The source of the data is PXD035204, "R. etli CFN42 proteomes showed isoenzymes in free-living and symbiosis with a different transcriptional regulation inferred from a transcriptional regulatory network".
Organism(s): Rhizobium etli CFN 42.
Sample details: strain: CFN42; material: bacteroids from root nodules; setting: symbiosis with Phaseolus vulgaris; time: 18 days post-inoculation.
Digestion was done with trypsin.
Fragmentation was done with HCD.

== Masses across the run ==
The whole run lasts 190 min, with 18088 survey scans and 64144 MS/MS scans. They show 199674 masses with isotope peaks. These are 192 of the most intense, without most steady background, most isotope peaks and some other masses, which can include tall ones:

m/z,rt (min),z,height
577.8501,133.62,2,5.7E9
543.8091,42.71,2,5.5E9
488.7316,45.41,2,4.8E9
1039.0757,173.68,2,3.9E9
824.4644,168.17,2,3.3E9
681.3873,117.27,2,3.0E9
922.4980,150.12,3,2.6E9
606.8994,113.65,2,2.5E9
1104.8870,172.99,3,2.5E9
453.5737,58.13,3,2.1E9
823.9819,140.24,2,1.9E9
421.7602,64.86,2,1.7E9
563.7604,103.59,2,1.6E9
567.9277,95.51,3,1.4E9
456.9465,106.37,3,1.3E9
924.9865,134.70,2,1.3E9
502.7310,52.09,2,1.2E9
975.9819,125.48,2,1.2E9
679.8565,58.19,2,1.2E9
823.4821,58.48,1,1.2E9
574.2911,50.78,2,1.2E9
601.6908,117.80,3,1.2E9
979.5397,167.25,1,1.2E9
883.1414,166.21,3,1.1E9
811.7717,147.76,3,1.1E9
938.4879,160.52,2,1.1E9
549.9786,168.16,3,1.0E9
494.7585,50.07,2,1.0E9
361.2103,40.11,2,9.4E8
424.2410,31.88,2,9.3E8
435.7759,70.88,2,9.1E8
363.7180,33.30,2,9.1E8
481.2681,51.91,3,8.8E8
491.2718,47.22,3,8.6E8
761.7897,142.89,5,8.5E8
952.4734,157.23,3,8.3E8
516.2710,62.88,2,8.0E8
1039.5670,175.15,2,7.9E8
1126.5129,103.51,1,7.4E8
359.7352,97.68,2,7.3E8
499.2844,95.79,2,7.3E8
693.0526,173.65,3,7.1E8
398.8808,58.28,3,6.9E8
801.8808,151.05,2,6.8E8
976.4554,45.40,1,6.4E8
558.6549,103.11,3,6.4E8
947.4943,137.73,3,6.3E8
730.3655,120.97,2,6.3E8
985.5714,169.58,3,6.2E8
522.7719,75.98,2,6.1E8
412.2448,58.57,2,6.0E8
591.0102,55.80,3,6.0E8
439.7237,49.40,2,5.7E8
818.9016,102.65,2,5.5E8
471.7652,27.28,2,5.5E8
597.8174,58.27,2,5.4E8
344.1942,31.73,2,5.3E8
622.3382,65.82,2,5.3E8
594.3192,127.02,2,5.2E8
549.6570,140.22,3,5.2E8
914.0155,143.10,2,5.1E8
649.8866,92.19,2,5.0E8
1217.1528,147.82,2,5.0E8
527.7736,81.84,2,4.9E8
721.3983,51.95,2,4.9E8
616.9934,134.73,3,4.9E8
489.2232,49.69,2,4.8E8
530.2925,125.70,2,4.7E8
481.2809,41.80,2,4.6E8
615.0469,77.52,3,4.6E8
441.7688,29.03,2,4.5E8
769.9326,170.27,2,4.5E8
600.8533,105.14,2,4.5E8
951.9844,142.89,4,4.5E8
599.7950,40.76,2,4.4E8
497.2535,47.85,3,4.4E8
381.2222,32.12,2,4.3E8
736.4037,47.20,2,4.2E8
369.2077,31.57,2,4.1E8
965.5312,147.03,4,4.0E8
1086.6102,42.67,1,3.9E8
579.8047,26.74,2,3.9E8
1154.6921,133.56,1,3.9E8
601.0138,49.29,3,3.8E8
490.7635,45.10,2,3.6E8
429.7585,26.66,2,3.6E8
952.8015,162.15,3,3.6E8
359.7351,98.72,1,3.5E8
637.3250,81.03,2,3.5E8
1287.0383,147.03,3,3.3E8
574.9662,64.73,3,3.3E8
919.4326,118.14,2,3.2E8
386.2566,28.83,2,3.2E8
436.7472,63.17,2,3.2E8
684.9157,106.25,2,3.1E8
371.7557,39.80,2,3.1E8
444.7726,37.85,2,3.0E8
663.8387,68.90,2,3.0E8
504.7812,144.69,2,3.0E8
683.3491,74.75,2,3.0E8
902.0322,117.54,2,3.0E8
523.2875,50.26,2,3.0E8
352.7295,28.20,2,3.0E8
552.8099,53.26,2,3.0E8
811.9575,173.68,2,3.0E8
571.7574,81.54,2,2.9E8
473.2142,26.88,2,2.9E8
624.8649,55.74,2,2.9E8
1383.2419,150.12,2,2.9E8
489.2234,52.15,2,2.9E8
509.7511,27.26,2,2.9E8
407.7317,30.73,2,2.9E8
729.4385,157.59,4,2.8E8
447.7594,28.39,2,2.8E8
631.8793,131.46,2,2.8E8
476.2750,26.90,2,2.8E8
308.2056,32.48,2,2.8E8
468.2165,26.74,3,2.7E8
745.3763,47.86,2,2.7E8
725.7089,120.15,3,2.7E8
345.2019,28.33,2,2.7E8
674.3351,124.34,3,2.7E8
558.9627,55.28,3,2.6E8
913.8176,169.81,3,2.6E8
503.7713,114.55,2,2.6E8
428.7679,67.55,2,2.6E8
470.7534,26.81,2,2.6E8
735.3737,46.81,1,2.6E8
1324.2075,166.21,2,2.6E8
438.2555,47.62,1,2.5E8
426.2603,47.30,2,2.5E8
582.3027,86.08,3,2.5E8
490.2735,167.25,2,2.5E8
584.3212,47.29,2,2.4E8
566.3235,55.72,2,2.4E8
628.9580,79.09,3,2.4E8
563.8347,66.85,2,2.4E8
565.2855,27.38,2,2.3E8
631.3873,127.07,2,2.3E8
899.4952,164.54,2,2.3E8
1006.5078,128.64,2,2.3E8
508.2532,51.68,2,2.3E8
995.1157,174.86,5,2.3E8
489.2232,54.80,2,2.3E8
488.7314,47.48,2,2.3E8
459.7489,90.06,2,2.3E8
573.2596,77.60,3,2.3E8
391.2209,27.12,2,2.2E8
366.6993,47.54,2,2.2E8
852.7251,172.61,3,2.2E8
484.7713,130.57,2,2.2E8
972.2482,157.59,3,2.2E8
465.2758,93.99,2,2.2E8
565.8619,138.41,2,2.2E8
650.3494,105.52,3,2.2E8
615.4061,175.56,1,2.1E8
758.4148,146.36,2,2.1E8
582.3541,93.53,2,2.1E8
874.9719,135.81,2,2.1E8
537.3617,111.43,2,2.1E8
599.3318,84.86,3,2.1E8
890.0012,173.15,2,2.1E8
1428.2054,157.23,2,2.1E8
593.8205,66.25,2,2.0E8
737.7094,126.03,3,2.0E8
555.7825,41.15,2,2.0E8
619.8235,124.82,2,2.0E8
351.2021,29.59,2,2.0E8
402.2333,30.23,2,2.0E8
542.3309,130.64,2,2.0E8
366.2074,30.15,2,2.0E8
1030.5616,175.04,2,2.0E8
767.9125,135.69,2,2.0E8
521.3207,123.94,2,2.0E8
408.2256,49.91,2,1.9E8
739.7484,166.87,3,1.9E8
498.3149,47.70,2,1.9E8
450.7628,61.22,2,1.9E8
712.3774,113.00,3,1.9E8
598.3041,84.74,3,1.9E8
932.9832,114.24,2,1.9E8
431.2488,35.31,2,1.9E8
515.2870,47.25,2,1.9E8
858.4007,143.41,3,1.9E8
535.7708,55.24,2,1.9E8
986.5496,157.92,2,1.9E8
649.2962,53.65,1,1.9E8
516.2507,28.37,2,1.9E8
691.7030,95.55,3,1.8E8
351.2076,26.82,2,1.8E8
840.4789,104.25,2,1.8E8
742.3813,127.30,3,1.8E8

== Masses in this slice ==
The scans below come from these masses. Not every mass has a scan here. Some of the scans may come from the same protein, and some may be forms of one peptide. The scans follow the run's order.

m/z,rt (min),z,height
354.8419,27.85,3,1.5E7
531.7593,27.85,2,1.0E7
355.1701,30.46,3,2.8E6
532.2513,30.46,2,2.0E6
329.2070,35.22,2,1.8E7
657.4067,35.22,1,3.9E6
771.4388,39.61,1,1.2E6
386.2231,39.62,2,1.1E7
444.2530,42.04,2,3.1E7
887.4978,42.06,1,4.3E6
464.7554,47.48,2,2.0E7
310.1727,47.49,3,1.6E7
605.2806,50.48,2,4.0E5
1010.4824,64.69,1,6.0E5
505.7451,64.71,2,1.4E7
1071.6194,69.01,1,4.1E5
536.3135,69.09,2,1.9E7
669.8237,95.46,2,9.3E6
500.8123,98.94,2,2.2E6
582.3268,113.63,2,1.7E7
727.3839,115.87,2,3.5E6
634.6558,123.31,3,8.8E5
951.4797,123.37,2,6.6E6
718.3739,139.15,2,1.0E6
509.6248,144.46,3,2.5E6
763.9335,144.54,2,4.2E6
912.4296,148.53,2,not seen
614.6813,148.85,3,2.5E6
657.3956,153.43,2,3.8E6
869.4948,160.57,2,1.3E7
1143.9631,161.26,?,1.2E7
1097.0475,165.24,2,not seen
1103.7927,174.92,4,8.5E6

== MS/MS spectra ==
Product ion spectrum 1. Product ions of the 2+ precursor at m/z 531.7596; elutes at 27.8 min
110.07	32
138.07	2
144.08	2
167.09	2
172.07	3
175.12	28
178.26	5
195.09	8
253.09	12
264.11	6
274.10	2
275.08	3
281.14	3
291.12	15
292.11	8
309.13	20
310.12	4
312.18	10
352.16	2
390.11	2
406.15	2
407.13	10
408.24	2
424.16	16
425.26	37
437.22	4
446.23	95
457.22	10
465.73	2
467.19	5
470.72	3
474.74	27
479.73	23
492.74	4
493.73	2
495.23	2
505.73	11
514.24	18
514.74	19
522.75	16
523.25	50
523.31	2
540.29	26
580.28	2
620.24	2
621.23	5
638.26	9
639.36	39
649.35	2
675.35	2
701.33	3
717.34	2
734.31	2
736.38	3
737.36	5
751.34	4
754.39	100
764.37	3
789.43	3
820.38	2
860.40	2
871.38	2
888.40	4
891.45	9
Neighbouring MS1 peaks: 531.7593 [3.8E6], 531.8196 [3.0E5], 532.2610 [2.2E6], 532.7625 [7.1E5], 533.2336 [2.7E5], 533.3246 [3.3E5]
Peptide: NGHDVDLHR, probability 99%
From: NAD-specific glutamate dehydrogenase protein (RHE_CH04105, Q2K2T8)
What each peak is:
110.07,imm H
144.08,a2
167.09,internal-GH-CO
172.07,b2
175.12,y1
195.09,internal-GH
253.09,internal-HD
281.14,a3
291.12,b3-H2O
292.11,b3-NH3
309.13,b3
310.12,internal-GHD
312.18,y2
352.16,internal-HDV
406.15,b4-H2O
407.13,b4-NH3
408.24,y3-NH3
424.16,b4
425.26,y3
437.22,y7-H2O++
446.23,y7++
465.73,y8-H2O++
467.19,internal-HDVD
474.74,y8++
522.75,prec-H2O++
523.25,prec-NH3++
540.29,y4
620.24,b6-H2O
621.23,b6-NH3
638.26,b6
639.36,y5
734.31,b7-NH3
736.38,y6-H2O
737.36,y6-NH3
751.34,b7
754.39,y6
860.40,a8
871.38,b8-NH3
888.40,b8
891.45,y7

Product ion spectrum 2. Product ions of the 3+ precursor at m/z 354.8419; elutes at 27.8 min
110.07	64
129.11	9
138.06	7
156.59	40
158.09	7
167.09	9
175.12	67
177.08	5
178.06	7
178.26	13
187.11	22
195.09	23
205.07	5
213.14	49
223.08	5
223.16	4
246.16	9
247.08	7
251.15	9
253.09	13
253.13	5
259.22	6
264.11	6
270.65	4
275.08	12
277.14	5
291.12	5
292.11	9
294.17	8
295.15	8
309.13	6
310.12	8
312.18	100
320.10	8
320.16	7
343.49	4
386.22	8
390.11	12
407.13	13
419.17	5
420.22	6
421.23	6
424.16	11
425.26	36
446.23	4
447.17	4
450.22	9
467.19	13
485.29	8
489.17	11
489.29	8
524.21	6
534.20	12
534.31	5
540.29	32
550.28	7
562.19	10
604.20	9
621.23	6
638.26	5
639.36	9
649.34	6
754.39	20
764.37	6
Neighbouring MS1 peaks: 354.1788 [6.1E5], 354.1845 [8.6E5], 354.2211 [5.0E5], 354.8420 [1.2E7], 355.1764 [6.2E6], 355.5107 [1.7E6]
The same neutral mass as scan 1, at another charge and at about the same time. Shared peaks include that scan's b6, y1, y2, y3, y4, y5, y6 and y7++.
Peptide: NGHDVDLHR, probability 99%
From: NAD-specific glutamate dehydrogenase protein (RHE_CH04105, Q2K2T8)
What each peak is:
110.07,imm H
156.59,y2++
158.09,y1-NH3
167.09,internal-GH-CO
175.12,y1
195.09,internal-GH
213.14,y3++
223.16,internal-LH-CO
251.15,internal-LH
253.09,internal-HD
270.65,y4++
291.12,b3-H2O
292.11,b3-NH3
294.17,y2-H2O
295.15,y2-NH3
309.13,b3
310.12,internal-GHD
312.18,y2
407.13,b4-NH3
424.16,b4
425.26,y3
446.23,y7++
467.19,internal-HDVD
540.29,y4
621.23,b6-NH3
638.26,b6
639.36,y5
754.39,y6

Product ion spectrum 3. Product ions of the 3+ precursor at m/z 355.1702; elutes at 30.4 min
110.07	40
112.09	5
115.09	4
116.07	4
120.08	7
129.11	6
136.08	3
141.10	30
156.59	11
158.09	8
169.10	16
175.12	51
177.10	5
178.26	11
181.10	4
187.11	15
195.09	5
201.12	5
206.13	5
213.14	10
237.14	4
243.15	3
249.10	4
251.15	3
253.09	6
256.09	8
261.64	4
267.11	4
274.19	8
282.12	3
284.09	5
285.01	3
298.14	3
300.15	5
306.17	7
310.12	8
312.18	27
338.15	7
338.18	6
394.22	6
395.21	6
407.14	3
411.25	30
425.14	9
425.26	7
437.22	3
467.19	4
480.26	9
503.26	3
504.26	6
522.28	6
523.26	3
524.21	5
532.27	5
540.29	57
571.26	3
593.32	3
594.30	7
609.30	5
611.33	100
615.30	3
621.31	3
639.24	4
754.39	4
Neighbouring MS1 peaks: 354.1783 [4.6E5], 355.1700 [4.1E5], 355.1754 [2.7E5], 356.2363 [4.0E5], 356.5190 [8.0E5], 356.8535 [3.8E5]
Compared with scan 1, this peptide measures about 0.98 Da heavier. Recurring here: scan 1's y1, y2, y3, y4 and y6. Shifted by that mass: scan 1's b3 to 310.12, b4 to 425.14, b6 to 639.24.
Peptide: N(deam)GHDVDLHR, probability 98%
From: NAD-specific glutamate dehydrogenase protein (RHE_CH04105, Q2K2T8)
What each peak is:
110.07,imm H
112.09,imm R-NH3
156.59,y2++
158.09,y1-NH3
175.12,y1
195.09,internal-GH
213.14,y3++
251.15,internal-LH
253.09,internal-HD
261.64,y4-H2O++
282.12,a3
310.12,b3
312.18,y2
407.14,b4-H2O
425.14,b4
425.26,y3
467.19,internal-HDVD
522.28,y4-H2O
523.26,y4-NH3
524.21,b5
540.29,y4
639.24,b6
754.39,y6

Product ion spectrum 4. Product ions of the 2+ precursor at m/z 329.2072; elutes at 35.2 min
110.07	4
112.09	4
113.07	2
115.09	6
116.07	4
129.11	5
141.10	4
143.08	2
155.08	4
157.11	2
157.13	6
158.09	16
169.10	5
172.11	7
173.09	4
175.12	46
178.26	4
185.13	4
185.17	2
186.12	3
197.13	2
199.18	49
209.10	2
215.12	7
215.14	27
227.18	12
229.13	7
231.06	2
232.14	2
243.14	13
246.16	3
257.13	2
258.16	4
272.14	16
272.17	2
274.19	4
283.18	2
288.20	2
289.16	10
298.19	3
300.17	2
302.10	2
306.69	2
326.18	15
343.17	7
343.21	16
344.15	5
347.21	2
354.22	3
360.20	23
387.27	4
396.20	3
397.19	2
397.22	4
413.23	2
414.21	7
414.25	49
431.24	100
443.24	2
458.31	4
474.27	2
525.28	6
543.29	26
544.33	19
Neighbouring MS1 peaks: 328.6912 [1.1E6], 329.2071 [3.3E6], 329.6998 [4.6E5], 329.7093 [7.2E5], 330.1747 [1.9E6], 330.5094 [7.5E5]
Peptide: LLAAGGR, probability 95%
From: NAD-specific glutamate dehydrogenase protein (RHE_CH04105, Q2K2T8)
What each peak is:
112.09,imm R-NH3
115.09,internal-AA-CO
143.08,internal-AA
157.11,y1-H2O
157.13,internal-LA-CO
158.09,y1-NH3
175.12,y1
185.13,internal-LA
199.18,a2
215.12,y2-NH3
227.18,b2
232.14,y2
257.13,internal-AAGG
272.14,y3-NH3
289.16,y3
343.17,y4-NH3
360.20,y4
414.21,y5-NH3
431.24,y5
544.33,y6

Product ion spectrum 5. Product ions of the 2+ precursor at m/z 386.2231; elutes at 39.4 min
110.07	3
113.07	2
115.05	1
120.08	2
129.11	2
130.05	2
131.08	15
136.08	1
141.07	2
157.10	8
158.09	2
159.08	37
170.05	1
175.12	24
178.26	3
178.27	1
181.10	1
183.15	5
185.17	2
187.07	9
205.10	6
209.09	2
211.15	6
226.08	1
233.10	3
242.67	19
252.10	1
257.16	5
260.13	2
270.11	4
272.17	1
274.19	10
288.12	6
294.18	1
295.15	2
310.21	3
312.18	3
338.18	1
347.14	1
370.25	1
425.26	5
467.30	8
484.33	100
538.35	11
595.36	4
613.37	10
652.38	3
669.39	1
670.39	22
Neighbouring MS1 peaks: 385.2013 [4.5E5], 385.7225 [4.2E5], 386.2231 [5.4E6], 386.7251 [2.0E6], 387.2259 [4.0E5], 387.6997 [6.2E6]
Peptide: TGEPLVR, probability 99%
From: NAD-specific glutamate dehydrogenase protein (RHE_CH04105, Q2K2T8)
What each peak is:
131.08,a2
141.07,b2-H2O
158.09,y1-NH3
159.08,b2
175.12,y1
183.15,internal-PL-CO
187.07,internal-GE
211.15,internal-PL
242.67,y4++
257.16,y2-NH3
260.13,a3
270.11,b3-H2O
274.19,y2
288.12,b3
310.21,internal-PLV
370.25,y3-NH3
467.30,y4-NH3
484.33,y4
595.36,y5-H2O
613.37,y5
652.38,y6-H2O
670.39,y6

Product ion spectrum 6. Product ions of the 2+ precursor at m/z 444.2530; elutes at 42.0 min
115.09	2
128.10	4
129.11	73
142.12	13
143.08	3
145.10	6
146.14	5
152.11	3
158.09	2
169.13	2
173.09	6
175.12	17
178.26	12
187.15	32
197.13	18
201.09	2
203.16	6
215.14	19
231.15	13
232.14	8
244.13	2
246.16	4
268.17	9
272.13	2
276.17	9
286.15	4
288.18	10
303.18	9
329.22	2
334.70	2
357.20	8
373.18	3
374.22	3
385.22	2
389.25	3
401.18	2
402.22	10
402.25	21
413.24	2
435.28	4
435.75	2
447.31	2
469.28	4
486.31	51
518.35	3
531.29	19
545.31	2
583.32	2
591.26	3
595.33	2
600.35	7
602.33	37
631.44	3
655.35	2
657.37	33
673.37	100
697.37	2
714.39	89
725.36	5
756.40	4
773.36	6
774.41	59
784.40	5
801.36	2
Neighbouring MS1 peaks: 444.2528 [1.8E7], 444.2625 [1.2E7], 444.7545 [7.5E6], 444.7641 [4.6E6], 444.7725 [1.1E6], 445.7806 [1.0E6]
Peptide: ITAAEVGAR, probability 99%
From: NAD-specific glutamate dehydrogenase protein (RHE_CH04105, Q2K2T8)
What each peak is:
115.09,internal-AA-CO
143.08,internal-AA
145.10,internal-TA-CO
158.09,y1-NH3
173.09,internal-TA
175.12,y1
187.15,a2
197.13,b2-H2O
201.09,internal-AE
215.14,b2
244.13,internal-TAA
246.16,y2
268.17,b3-H2O
272.13,internal-AAE
286.15,y3-NH3
303.18,y3
385.22,y4-NH3
402.25,y4
531.29,y5
602.33,y6
655.35,y7-H2O
673.37,y7
756.40,y8-H2O
774.41,y8

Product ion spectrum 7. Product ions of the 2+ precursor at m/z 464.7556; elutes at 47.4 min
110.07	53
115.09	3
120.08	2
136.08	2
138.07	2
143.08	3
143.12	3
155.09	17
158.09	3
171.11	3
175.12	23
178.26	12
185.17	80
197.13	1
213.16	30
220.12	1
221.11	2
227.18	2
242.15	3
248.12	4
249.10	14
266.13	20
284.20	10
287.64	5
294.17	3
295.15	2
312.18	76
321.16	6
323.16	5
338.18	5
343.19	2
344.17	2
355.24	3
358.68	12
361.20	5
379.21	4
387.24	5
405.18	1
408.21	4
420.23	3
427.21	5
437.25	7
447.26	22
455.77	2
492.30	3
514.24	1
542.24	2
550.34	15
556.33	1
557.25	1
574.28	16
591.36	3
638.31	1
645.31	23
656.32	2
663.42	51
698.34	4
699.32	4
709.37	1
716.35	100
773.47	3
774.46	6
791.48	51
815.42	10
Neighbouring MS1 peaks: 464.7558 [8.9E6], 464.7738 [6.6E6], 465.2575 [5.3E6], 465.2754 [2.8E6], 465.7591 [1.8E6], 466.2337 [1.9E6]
Peptide: LVAAFDHR, probability 99%
From: NAD-specific glutamate dehydrogenase protein (RHE_CH04105, Q2K2T8)
What each peak is:
110.07,imm H
115.09,internal-AA-CO
120.08,imm F
143.08,internal-AA
143.12,internal-VA-CO
158.09,y1-NH3
171.11,internal-VA
175.12,y1
185.17,a2
213.16,b2
242.15,internal-VAA
284.20,b3
287.64,y4++
294.17,y2-H2O
295.15,y2-NH3
312.18,y2
323.16,y5++
355.24,b4
358.68,y6++
405.18,internal-AAFD
408.21,y7++
427.21,y3
557.25,y4-NH3
574.28,y4
645.31,y5
698.34,y6-H2O
699.32,y6-NH3
716.35,y6
815.42,y7
Probably co-isolated: HQLIVYR (2+), giving b2 266.13, y2 338.18, b3 379.21, y3 437.25, b4 492.30, y4 550.34, b5 591.36, y5 663.42, y6 791.48

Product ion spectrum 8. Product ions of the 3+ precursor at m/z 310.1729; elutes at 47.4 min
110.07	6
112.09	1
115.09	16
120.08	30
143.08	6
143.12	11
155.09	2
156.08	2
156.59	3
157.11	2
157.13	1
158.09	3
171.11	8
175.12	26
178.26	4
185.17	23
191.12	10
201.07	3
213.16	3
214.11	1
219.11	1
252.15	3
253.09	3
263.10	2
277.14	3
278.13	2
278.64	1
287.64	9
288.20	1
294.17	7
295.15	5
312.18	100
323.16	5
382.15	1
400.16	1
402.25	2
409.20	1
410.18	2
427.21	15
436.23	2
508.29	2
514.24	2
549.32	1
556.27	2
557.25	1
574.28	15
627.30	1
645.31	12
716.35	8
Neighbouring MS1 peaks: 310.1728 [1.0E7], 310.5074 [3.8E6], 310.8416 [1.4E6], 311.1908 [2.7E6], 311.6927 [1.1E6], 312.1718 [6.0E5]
The same neutral mass as scan 7, at another charge and at about the same time. Recurring here: that scan's y1, y2, y3, y4, y4++, y5, y5++ and y6.
Peptide: LVAAFDHR, probability 99%
From: NAD-specific glutamate dehydrogenase protein (RHE_CH04105, Q2K2T8)
What each peak is:
110.07,imm H
112.09,imm R-NH3
115.09,internal-AA-CO
120.08,imm F
143.08,internal-AA
143.12,internal-VA-CO
156.59,y2++
157.11,y1-H2O
158.09,y1-NH3
171.11,internal-VA
175.12,y1
185.17,a2
191.12,internal-AF-CO
213.16,b2
214.11,y3++
219.11,internal-AF
253.09,internal-DH
263.10,internal-FD
278.64,y4-H2O++
287.64,y4++
294.17,y2-H2O
295.15,y2-NH3
312.18,y2
323.16,y5++
400.16,internal-FDH
409.20,y3-H2O
410.18,y3-NH3
427.21,y3
556.27,y4-H2O
557.25,y4-NH3
574.28,y4
627.30,y5-H2O
645.31,y5
716.35,y6

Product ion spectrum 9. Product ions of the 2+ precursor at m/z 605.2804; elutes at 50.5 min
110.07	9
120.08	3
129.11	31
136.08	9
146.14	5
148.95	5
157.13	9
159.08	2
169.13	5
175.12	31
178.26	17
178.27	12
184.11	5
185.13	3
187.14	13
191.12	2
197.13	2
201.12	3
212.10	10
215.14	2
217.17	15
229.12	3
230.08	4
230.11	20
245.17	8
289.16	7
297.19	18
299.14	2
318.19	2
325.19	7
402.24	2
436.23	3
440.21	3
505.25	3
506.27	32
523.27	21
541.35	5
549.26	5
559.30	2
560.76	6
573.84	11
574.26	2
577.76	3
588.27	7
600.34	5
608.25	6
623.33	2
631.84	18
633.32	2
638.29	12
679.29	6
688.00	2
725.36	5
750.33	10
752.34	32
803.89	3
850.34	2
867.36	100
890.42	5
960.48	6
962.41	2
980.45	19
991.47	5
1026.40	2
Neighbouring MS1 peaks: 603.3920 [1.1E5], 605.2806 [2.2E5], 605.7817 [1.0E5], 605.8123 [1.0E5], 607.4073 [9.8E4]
Peptide: AGTIDNDSFNR, probability 99%
From: NAD-specific glutamate dehydrogenase protein (RHE_CH04105, Q2K2T8)
What each peak is:
120.08,imm F
159.08,internal-GT
175.12,y1
187.14,internal-TI-CO
197.13,internal-TI-H2O
201.12,internal-ID-CO
212.10,b3-H2O
215.14,internal-TI
229.12,internal-ID
230.08,internal-DN
230.11,b3
289.16,y2
325.19,b4-H2O
436.23,y3
440.21,b5-H2O
505.25,y4-H2O
523.27,y4
560.76,y10-H2O++
638.29,y5
752.34,y6
850.34,y7-NH3
867.36,y7
980.45,y8

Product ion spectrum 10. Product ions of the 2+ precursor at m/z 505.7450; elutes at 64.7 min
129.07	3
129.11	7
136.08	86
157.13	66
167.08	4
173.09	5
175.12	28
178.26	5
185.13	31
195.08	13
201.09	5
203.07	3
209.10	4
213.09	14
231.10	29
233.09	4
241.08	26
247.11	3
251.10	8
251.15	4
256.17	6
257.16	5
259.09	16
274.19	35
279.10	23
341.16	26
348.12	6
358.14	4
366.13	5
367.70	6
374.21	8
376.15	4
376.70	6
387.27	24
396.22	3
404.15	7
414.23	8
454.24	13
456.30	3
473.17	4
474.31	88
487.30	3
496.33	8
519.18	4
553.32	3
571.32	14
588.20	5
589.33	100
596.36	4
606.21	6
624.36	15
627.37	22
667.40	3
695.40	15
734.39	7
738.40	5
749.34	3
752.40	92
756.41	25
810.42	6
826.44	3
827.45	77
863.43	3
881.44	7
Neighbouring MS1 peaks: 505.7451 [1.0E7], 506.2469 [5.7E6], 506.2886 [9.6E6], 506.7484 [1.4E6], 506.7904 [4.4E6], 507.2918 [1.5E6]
Peptide: EEYDSIVR, probability 99%
From: NAD-specific glutamate dehydrogenase protein (RHE_CH04105, Q2K2T8)
What each peak is:
136.08,imm Y
175.12,y1
203.07,internal-DS
231.10,a2
241.08,b2-H2O
251.10,internal-YD-CO
257.16,y2-NH3
259.09,b2
274.19,y2
279.10,internal-YD
348.12,internal-YDS-H2O
366.13,internal-YDS
367.70,y6-H2O++
376.70,y6++
387.27,y3
404.15,b3-H2O
456.30,y4-H2O
474.31,y4
519.18,b4-H2O
571.32,y5-H2O
589.33,y5
606.21,b5-H2O
734.39,y6-H2O
752.40,y6
863.43,y7-H2O
881.44,y7

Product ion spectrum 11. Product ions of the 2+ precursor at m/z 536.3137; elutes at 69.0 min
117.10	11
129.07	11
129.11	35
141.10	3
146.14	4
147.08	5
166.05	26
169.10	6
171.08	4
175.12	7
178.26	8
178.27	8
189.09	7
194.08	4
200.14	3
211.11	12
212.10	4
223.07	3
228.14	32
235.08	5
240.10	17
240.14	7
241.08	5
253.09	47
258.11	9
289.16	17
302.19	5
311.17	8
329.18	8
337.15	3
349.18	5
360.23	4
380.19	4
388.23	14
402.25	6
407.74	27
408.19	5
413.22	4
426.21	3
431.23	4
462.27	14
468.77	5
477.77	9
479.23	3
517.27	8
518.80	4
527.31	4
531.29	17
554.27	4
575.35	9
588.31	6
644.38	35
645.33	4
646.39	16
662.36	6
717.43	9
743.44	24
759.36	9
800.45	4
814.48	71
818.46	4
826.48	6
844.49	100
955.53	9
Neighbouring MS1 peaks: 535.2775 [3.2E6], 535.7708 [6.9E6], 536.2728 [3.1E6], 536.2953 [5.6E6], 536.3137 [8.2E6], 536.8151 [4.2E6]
Peptide: VQTVLEQVR, probability 99%
From: NAD-specific glutamate dehydrogenase protein (RHE_CH04105, Q2K2T8)
What each peak is:
175.12,y1
200.14,a2
211.11,b2-NH3
228.14,b2
311.17,b3-H2O
329.18,b3
402.25,y3
477.77,y8-H2O++
527.31,prec-H2O++
531.29,y4
644.38,y5
743.44,y6
826.48,y7-H2O
844.49,y7
955.53,y8-NH3

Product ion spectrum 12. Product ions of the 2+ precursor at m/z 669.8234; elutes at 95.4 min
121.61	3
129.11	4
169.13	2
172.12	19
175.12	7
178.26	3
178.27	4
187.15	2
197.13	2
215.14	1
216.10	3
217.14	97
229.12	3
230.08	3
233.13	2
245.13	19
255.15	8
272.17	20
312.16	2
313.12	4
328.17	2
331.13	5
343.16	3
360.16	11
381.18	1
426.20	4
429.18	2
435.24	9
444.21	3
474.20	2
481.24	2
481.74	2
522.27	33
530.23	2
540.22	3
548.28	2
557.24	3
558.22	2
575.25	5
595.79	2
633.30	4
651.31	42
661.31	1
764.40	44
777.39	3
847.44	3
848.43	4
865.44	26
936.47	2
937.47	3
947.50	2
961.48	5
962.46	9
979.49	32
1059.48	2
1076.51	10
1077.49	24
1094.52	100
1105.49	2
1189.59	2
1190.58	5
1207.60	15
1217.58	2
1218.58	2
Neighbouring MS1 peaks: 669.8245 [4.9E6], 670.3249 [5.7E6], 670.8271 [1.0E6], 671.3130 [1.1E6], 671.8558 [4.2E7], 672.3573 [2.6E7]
Peptide: MLDNTLESYPR, probability 99%
From: NAD-specific glutamate dehydrogenase protein (RHE_CH04105, Q2K2T8)
What each peak is:
175.12,y1
187.15,internal-TL-CO
197.13,internal-TL-H2O
215.14,internal-TL
216.10,internal-NT
217.14,a2
229.12,internal-LD
230.08,internal-DN
245.13,b2
255.15,y2-NH3
272.17,y2
313.12,internal-DNT-H2O
331.13,internal-DNT
343.16,internal-LDN
360.16,b3
435.24,y3
444.21,internal-LDNT
474.20,b4
481.24,y8-H2O++
481.74,y8-NH3++
522.27,y4
557.24,b5-H2O
558.22,b5-NH3
575.25,b5
595.79,y10-NH3++
633.30,y5-H2O
651.31,y5
661.31,prec-NH3++
764.40,y6
847.44,y7-H2O
865.44,y7
961.48,y8-H2O
962.46,y8-NH3
979.49,y8
1076.51,y9-H2O
1077.49,y9-NH3
1094.52,y9
1189.59,y10-H2O
1190.58,y10-NH3
1207.60,y10

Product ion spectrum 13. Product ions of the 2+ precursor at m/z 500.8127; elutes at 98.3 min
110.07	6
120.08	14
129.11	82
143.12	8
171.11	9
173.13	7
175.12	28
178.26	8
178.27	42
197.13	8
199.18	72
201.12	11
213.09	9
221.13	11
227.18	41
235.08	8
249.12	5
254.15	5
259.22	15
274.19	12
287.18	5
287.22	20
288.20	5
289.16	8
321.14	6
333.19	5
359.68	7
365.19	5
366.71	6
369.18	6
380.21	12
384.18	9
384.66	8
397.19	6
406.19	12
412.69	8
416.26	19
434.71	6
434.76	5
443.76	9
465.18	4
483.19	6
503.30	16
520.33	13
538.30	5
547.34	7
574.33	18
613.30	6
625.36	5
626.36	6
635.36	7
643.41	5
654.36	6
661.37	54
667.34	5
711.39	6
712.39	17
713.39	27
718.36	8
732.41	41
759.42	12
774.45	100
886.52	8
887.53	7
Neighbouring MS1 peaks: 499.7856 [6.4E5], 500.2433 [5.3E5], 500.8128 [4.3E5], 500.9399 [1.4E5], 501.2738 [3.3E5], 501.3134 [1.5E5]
Peptide: LILSAGLSAR, probability 99%
From: NAD-specific glutamate dehydrogenase protein (RHE_CH04105, Q2K2T8)
What each peak is:
175.12,y1
199.18,a2
227.18,b2
333.19,y3
503.30,y5
574.33,y6
661.37,y7
774.45,y8
887.53,y9

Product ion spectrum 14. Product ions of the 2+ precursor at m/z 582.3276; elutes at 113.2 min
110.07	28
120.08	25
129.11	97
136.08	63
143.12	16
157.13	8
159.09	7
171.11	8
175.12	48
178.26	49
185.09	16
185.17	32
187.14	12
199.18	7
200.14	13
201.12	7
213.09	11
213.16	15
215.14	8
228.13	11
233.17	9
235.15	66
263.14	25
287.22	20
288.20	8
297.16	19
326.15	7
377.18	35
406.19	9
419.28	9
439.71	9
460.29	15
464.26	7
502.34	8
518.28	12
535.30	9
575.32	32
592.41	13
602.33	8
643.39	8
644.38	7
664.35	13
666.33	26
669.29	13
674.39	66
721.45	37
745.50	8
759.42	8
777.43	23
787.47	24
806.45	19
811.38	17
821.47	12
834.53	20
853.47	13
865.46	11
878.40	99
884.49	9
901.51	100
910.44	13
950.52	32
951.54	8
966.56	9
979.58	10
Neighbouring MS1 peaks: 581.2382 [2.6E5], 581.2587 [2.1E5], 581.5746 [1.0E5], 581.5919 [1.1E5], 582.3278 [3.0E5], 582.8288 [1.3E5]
Peptide: YVNIVDATLR, probability 99%
From: NAD-specific glutamate dehydrogenase protein (RHE_CH04105, Q2K2T8)
What each peak is:
136.08,imm Y
175.12,y1
235.15,a2
263.14,b2
288.20,y2
377.18,b3
460.29,y4
575.32,y5
674.39,y6
787.47,y7
884.49,y8-NH3
901.51,y8

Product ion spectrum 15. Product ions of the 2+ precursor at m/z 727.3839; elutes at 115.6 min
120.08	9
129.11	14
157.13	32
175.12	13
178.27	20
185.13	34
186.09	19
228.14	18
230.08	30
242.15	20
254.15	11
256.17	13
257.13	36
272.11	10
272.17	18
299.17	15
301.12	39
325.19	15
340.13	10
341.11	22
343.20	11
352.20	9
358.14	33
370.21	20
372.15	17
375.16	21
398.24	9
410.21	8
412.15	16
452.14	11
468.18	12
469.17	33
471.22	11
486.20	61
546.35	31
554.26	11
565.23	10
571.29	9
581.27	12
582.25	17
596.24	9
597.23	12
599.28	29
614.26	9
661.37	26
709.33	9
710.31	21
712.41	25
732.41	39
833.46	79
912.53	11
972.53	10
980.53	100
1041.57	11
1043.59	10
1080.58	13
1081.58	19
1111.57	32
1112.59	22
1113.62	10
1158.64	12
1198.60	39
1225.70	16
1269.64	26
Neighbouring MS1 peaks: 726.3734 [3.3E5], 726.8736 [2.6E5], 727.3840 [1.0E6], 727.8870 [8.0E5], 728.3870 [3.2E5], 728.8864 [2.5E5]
Peptide: no reliable match

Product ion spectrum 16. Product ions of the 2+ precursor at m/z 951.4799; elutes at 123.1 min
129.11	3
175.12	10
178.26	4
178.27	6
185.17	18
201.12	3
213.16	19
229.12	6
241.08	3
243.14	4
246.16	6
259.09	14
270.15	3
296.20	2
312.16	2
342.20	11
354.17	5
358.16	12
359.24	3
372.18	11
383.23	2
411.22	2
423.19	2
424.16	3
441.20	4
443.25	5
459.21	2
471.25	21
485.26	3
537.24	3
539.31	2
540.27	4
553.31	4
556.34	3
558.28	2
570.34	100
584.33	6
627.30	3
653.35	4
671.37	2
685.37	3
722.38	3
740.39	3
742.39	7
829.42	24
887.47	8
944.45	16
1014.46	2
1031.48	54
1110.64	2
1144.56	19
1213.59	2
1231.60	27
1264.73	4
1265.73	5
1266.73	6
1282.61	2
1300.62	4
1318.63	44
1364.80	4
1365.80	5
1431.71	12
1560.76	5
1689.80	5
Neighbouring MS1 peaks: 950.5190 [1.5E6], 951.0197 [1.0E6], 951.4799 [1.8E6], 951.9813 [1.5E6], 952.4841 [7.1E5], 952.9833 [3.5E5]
Peptide: IVEELSSLSDSGDPNLAR, probability 99%
From: NAD-specific glutamate dehydrogenase protein (RHE_CH04105, Q2K2T8)
What each peak is:
175.12,y1
185.17,a2
201.12,internal-LS
213.16,b2
229.12,internal-VE
241.08,internal-EE-H2O
243.14,internal-EL
246.16,y2
259.09,internal-EE
342.20,b3
354.17,internal-EEL-H2O
358.16,internal-VEE
359.24,y3
372.18,internal-EEL
443.25,a4
459.21,internal-EELS
471.25,b4
553.31,y5-NH3
556.34,a5
570.34,y5
584.33,b5
653.35,b6-H2O
671.37,b6
685.37,y6
740.39,b7-H2O
742.39,y7
829.42,y8
944.45,y9
1014.46,y10-NH3
1031.48,y10
1144.56,y11
1213.59,y12-H2O
1231.60,y12
1300.62,y13-H2O
1318.63,y13
1431.71,y14
1560.76,y15
1689.80,y16

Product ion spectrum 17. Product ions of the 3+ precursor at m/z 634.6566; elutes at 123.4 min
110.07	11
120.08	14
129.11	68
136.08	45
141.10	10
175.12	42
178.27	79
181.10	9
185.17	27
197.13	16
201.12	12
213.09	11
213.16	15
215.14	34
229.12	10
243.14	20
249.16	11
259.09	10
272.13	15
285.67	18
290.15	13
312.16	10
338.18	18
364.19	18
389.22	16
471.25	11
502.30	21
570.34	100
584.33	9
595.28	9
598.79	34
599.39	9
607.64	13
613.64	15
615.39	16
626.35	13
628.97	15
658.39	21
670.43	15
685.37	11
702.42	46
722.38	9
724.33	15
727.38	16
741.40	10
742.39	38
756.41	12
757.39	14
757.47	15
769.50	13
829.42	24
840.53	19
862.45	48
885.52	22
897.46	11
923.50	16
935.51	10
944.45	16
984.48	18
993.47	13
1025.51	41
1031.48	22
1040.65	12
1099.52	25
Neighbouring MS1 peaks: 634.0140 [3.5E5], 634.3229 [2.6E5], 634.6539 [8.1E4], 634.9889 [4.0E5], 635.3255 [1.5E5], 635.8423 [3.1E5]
Same neutral mass as scan 16, at another charge and at about the same time. Shared peaks include that scan's b5, y1, y5, y6, y7, y8, y9 and y10.
Peptide: IVEELSSLSDSGDPNLAR, probability 99%
From: NAD-specific glutamate dehydrogenase protein (RHE_CH04105, Q2K2T8)
What each peak is:
175.12,y1
185.17,a2
213.16,b2
285.67,y5++
471.25,b4
570.34,y5
584.33,b5
685.37,y6
742.39,y7
829.42,y8
944.45,y9
1031.48,y10

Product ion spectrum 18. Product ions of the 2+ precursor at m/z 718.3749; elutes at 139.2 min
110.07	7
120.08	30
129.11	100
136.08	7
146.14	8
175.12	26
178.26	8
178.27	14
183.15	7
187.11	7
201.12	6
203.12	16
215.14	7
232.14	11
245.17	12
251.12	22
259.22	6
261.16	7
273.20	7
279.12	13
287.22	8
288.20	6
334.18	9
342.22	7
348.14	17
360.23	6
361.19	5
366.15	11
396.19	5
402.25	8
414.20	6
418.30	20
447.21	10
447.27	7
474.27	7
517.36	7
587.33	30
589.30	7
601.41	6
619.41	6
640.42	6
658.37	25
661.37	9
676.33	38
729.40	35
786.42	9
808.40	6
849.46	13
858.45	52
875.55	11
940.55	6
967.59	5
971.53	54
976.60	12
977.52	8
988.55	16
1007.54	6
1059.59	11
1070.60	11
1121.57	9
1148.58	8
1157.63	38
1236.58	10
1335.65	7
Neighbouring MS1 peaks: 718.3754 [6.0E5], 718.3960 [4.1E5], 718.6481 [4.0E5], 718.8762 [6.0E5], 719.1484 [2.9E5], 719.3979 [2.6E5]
Peptide: FMSVLEAAGQLNR, probability 99%
From: NAD-specific glutamate dehydrogenase protein (RHE_CH04105, Q2K2T8)
What each peak is:
120.08,imm F
175.12,y1
187.11,internal-SV
251.12,a2
279.12,b2
348.14,b3-H2O
366.15,b3
402.25,y3
447.21,b4-H2O
587.33,y5
658.37,y6
729.40,y7
858.45,y8
971.53,y9
1070.60,y10
1157.63,y11

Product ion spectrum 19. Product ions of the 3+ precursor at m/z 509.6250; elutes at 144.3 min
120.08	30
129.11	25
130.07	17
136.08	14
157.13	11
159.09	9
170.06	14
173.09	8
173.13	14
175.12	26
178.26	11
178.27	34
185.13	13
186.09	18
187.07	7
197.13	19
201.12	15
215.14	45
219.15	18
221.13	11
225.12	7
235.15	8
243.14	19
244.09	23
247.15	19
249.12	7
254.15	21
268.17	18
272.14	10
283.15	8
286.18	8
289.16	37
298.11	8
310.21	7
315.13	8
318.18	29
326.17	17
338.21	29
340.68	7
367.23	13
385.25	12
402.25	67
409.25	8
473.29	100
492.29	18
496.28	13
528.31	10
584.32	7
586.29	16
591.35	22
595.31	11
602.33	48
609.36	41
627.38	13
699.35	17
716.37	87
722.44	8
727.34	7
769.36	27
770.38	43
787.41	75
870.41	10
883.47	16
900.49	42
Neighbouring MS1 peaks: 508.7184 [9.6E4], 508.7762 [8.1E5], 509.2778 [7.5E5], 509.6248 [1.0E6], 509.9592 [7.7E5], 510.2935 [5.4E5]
Peptide: EIIATVLANEAINR, probability 99%
From: NAD-specific glutamate dehydrogenase protein (RHE_CH04105, Q2K2T8)
What each peak is:
157.13,internal-IA-CO
173.09,internal-AT
173.13,internal-TV-CO
175.12,y1
185.13,internal-IA
186.09,internal-AN
201.12,internal-TV
215.14,a2
225.12,b2-H2O
243.14,b2
244.09,internal-NE
268.17,internal-IAT-H2O
272.14,y2-NH3
286.18,internal-IAT
289.16,y2
315.13,internal-ANE
338.21,b3-H2O
385.25,internal-IATV
402.25,y3
409.25,b4-H2O
473.29,y4
528.31,b5
584.32,y5-H2O
602.33,y5
609.36,b6-H2O
627.38,b6
699.35,y6-NH3
716.37,y6
722.44,b7-H2O
770.38,y7-NH3
787.41,y7
883.47,y8-NH3
900.49,y8

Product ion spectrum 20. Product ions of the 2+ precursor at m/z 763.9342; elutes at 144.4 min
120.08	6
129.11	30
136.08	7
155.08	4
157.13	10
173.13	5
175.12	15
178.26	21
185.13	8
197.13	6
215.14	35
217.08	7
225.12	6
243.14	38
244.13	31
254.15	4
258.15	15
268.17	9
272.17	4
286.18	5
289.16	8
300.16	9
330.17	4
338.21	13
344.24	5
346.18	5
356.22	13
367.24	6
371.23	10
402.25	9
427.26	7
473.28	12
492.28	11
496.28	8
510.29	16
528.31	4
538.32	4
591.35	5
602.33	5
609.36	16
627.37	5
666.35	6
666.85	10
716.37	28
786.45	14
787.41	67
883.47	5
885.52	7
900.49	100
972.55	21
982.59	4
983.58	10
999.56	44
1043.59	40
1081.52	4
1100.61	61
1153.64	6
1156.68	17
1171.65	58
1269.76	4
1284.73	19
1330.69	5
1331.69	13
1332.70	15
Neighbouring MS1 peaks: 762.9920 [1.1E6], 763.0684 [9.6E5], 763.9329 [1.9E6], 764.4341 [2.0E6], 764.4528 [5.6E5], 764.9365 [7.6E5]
The same neutral mass as scan 19, in a different charge state and at about the same time. Shared peaks include scan 19's y1, y2, y3, y4, y5, y6, y7 and y8.
Peptide: EIIATVLANEAINR, probability 99%
From: NAD-specific glutamate dehydrogenase protein (RHE_CH04105, Q2K2T8)
What each peak is:
157.13,internal-IA-CO
175.12,y1
185.13,internal-IA
215.14,a2
225.12,b2-H2O
243.14,b2
268.17,internal-IAT-H2O
286.18,internal-IAT
289.16,y2
338.21,b3-H2O
356.22,b3
402.25,y3
427.26,b4
473.28,y4
510.29,b5-H2O
528.31,b5
602.33,y5
609.36,b6-H2O
627.37,b6
716.37,y6
787.41,y7
883.47,y8-NH3
900.49,y8
999.56,y9
1100.61,y10
1153.64,y11-H2O
1171.65,y11
1284.73,y12

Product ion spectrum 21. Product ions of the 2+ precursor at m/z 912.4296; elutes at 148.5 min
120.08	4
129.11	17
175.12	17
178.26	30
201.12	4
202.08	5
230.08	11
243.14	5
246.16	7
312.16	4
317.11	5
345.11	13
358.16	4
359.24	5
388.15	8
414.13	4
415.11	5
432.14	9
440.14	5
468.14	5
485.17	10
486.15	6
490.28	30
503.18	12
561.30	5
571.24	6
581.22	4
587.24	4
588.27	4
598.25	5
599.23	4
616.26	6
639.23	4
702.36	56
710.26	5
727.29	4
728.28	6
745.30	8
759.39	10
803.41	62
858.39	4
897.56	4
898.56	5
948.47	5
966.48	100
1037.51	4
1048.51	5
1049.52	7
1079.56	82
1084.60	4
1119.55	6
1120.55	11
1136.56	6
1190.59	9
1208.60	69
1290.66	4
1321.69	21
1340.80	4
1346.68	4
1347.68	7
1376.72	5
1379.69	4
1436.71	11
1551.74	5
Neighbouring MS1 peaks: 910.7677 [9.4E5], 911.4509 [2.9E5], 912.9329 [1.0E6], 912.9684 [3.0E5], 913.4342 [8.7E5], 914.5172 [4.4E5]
Peptide: ASNDDLELYTPDMLAR, probability 99%
From: NAD-specific glutamate dehydrogenase protein (RHE_CH04105, Q2K2T8)
What each peak is:
175.12,y1
202.08,internal-SN
230.08,internal-ND
243.14,internal-LE
246.16,y2
317.11,internal-SND
345.11,internal-NDD
358.16,internal-DLE
359.24,y3
388.15,b4
432.14,internal-SNDD
485.17,b5-H2O
486.15,b5-NH3
490.28,y4
503.18,b5
588.27,a6
598.25,b6-H2O
599.23,b6-NH3
616.26,b6
702.36,y6
727.29,b7-H2O
728.28,b7-NH3
745.30,b7
803.41,y7
858.39,b8
948.47,y8-H2O
966.48,y8
1079.56,y9
1190.59,y10-H2O
1208.60,y10
1321.69,y11
1436.71,y12
1551.74,y13

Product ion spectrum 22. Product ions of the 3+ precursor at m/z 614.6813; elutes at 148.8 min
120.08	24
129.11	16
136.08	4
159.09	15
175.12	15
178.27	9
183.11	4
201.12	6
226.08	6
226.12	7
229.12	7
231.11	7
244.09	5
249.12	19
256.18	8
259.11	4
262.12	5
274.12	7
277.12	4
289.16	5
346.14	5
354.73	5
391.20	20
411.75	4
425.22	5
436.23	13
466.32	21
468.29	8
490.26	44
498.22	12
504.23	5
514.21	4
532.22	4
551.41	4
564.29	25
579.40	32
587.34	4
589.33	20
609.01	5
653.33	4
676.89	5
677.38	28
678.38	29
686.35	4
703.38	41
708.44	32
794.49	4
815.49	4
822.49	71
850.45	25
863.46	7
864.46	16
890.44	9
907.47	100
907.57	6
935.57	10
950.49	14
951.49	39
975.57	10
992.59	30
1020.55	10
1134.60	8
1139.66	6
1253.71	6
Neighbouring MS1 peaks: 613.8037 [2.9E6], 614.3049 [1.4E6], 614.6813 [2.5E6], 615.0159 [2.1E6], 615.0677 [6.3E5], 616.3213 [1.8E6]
Peptide: RVPLLENLGFNVVSER, probability 99%
From: NAD-specific glutamate dehydrogenase protein (RHE_CH04105, Q2K2T8)
What each peak is:
120.08,imm F
175.12,y1
226.08,internal-EN-H2O
244.09,internal-EN
256.18,b2
262.12,internal-FN
354.73,b6++
391.20,y3
411.75,b7++
466.32,b4
468.29,b8++
490.26,y4
551.41,a5
579.40,b5
589.33,y5
609.01,prec-NH3+++
676.89,b12++
686.35,y6-NH3
703.38,y6
708.44,b6
794.49,a7
822.49,b7
850.45,y7
890.44,y8-NH3
907.47,y8
907.57,a8
935.57,b8
975.57,b9-NH3
992.59,b9
1020.55,y9
1134.60,y10
1139.66,b10
1253.71,b11
Probably co-isolated: EFSWLQFNR (2+), giving b2 277.12, y2 289.16, y3 436.23, y4 564.29, y5 677.38, y6 863.46, y7 950.49

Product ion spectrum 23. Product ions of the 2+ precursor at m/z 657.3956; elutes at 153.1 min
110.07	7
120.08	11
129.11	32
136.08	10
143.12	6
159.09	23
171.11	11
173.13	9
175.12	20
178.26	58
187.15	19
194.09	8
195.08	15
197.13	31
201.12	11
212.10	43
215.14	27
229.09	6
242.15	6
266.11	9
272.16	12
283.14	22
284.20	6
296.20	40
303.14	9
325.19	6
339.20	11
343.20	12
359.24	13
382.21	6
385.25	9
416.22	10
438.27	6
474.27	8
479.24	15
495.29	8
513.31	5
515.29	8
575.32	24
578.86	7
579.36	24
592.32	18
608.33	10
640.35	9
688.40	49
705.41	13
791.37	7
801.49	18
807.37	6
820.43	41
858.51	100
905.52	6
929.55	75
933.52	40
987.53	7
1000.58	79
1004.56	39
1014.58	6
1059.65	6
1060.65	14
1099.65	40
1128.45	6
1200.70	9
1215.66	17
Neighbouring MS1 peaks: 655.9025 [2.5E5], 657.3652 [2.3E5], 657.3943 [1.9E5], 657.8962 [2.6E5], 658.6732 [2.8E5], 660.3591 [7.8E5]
Peptide: ITVAAGILTDLAR, probability 99%
From: NAD-specific glutamate dehydrogenase protein (RHE_CH04105, Q2K2T8)
What each peak is:
143.12,internal-VA-CO
171.11,internal-VA
173.13,internal-TV-CO
175.12,y1
187.15,a2
197.13,b2-H2O
201.12,internal-TV
215.14,b2
242.15,internal-VAA
272.16,internal-TVA
284.20,internal-GIL
296.20,b3-H2O
343.20,internal-TVAA
359.24,y3
385.25,b4
438.27,b5-H2O
474.27,y4
495.29,b6-H2O
513.31,b6
575.32,y5
688.40,y6
801.49,y7
858.51,y8
929.55,y9
1000.58,y10
1099.65,y11
1200.70,y12

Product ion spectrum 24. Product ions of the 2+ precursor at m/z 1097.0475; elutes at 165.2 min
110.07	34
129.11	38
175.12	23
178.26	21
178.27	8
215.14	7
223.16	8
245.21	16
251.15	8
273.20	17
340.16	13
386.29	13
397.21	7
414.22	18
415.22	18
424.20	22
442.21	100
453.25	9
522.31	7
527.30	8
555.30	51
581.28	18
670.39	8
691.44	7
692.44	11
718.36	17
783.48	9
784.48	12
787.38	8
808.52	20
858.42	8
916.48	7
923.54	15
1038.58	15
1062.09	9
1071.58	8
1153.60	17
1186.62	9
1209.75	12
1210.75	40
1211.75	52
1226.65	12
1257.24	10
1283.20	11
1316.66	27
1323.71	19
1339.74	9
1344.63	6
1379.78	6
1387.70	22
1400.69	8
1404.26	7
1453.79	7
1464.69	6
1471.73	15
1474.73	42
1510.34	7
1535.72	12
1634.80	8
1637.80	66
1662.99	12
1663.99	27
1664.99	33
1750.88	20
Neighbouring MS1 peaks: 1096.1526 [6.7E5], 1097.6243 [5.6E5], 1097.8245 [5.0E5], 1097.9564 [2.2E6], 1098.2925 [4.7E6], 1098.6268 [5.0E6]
Peptide: GGPSFIVAM(ox)MDATAASAPEVVR, probability 60%; else GGPSFIVAMM(ox)DATAASAPEVVR, probability 10%
From: NAD-specific glutamate dehydrogenase protein (RHE_CH04105, Q2K2T8), if the peptide is right
What each peak is under the best match:
175.12,y1
670.39,y6
858.42,b9-H2O
1071.58,y11
1186.62,y12
1400.69,y14-CH4SO
1464.69,y14
1471.73,y15-CH4SO
1535.72,y15
1634.80,y16

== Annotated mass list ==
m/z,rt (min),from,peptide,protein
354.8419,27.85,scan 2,NGHDVDLHR,NAD-specific glutamate dehydrogenase protein (Q2K2T8)
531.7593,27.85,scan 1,NGHDVDLHR,NAD-specific glutamate dehydrogenase protein (Q2K2T8)
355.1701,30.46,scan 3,N(deam)GHDVDLHR,NAD-specific glutamate dehydrogenase protein (Q2K2T8)
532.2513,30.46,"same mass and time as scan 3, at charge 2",N(deam)GHDVDLHR,NAD-specific glutamate dehydrogenase protein (Q2K2T8)
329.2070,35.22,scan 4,LLAAGGR,NAD-specific glutamate dehydrogenase protein (Q2K2T8)
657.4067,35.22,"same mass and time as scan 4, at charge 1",LLAAGGR,NAD-specific glutamate dehydrogenase protein (Q2K2T8)
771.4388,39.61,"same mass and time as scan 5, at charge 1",TGEPLVR,NAD-specific glutamate dehydrogenase protein (Q2K2T8)
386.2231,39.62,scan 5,TGEPLVR,NAD-specific glutamate dehydrogenase protein (Q2K2T8)
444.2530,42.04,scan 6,ITAAEVGAR,NAD-specific glutamate dehydrogenase protein (Q2K2T8)
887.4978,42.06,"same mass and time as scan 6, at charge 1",ITAAEVGAR,NAD-specific glutamate dehydrogenase protein (Q2K2T8)
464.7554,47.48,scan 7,LVAAFDHR,NAD-specific glutamate dehydrogenase protein (Q2K2T8)
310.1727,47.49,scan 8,LVAAFDHR,NAD-specific glutamate dehydrogenase protein (Q2K2T8)
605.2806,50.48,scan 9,AGTIDNDSFNR,NAD-specific glutamate dehydrogenase protein (Q2K2T8)
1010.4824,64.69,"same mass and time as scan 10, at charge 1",EEYDSIVR,NAD-specific glutamate dehydrogenase protein (Q2K2T8)
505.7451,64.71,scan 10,EEYDSIVR,NAD-specific glutamate dehydrogenase protein (Q2K2T8)
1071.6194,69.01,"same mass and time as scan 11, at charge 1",VQTVLEQVR,NAD-specific glutamate dehydrogenase protein (Q2K2T8)
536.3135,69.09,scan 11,VQTVLEQVR,NAD-specific glutamate dehydrogenase protein (Q2K2T8)
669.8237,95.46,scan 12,MLDNTLESYPR,NAD-specific glutamate dehydrogenase protein (Q2K2T8)
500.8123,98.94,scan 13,LILSAGLSAR,NAD-specific glutamate dehydrogenase protein (Q2K2T8)
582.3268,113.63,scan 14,YVNIVDATLR,NAD-specific glutamate dehydrogenase protein (Q2K2T8)
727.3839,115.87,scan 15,no label,-
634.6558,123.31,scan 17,IVEELSSLSDSGDPNLAR,NAD-specific glutamate dehydrogenase protein (Q2K2T8)
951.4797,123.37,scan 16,IVEELSSLSDSGDPNLAR,NAD-specific glutamate dehydrogenase protein (Q2K2T8)
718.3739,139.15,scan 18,FMSVLEAAGQLNR,NAD-specific glutamate dehydrogenase protein (Q2K2T8)
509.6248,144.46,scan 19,EIIATVLANEAINR,NAD-specific glutamate dehydrogenase protein (Q2K2T8)
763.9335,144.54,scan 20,EIIATVLANEAINR,NAD-specific glutamate dehydrogenase protein (Q2K2T8)
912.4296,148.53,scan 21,ASNDDLELYTPDMLAR,NAD-specific glutamate dehydrogenase protein (Q2K2T8)
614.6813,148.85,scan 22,RVPLLENLGFNVVSER,NAD-specific glutamate dehydrogenase protein (Q2K2T8)
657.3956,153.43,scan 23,ITVAAGILTDLAR,NAD-specific glutamate dehydrogenase protein (Q2K2T8)
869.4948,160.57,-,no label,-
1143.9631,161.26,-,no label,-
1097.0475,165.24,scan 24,GGPSFIVAM(ox)MDATAASAPEVVR (uncertain),"NAD-specific glutamate dehydrogenase protein (Q2K2T8), if the peptide is right"
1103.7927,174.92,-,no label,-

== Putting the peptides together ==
- Scans 1, 2, 3, 4, 5, 6, 7, 8, 9, 10, 11, 12, 13, 14, 16, 17, 18, 19, 20, 21, 22 and 23: 17 peptides of NAD-specific glutamate dehydrogenase protein (RHE_CH04105, Q2K2T8). These scans cover residues 37-52, 167-175, 361-371, 420-427, 564-579, 606-614, 628-648, 733-742, 989-996, 1109-1117, 1223-1235, 1315-1328, 1473-1479, 1496-1502 and 1557-1587 of its 1591 residues. Scan 24 may belong here too.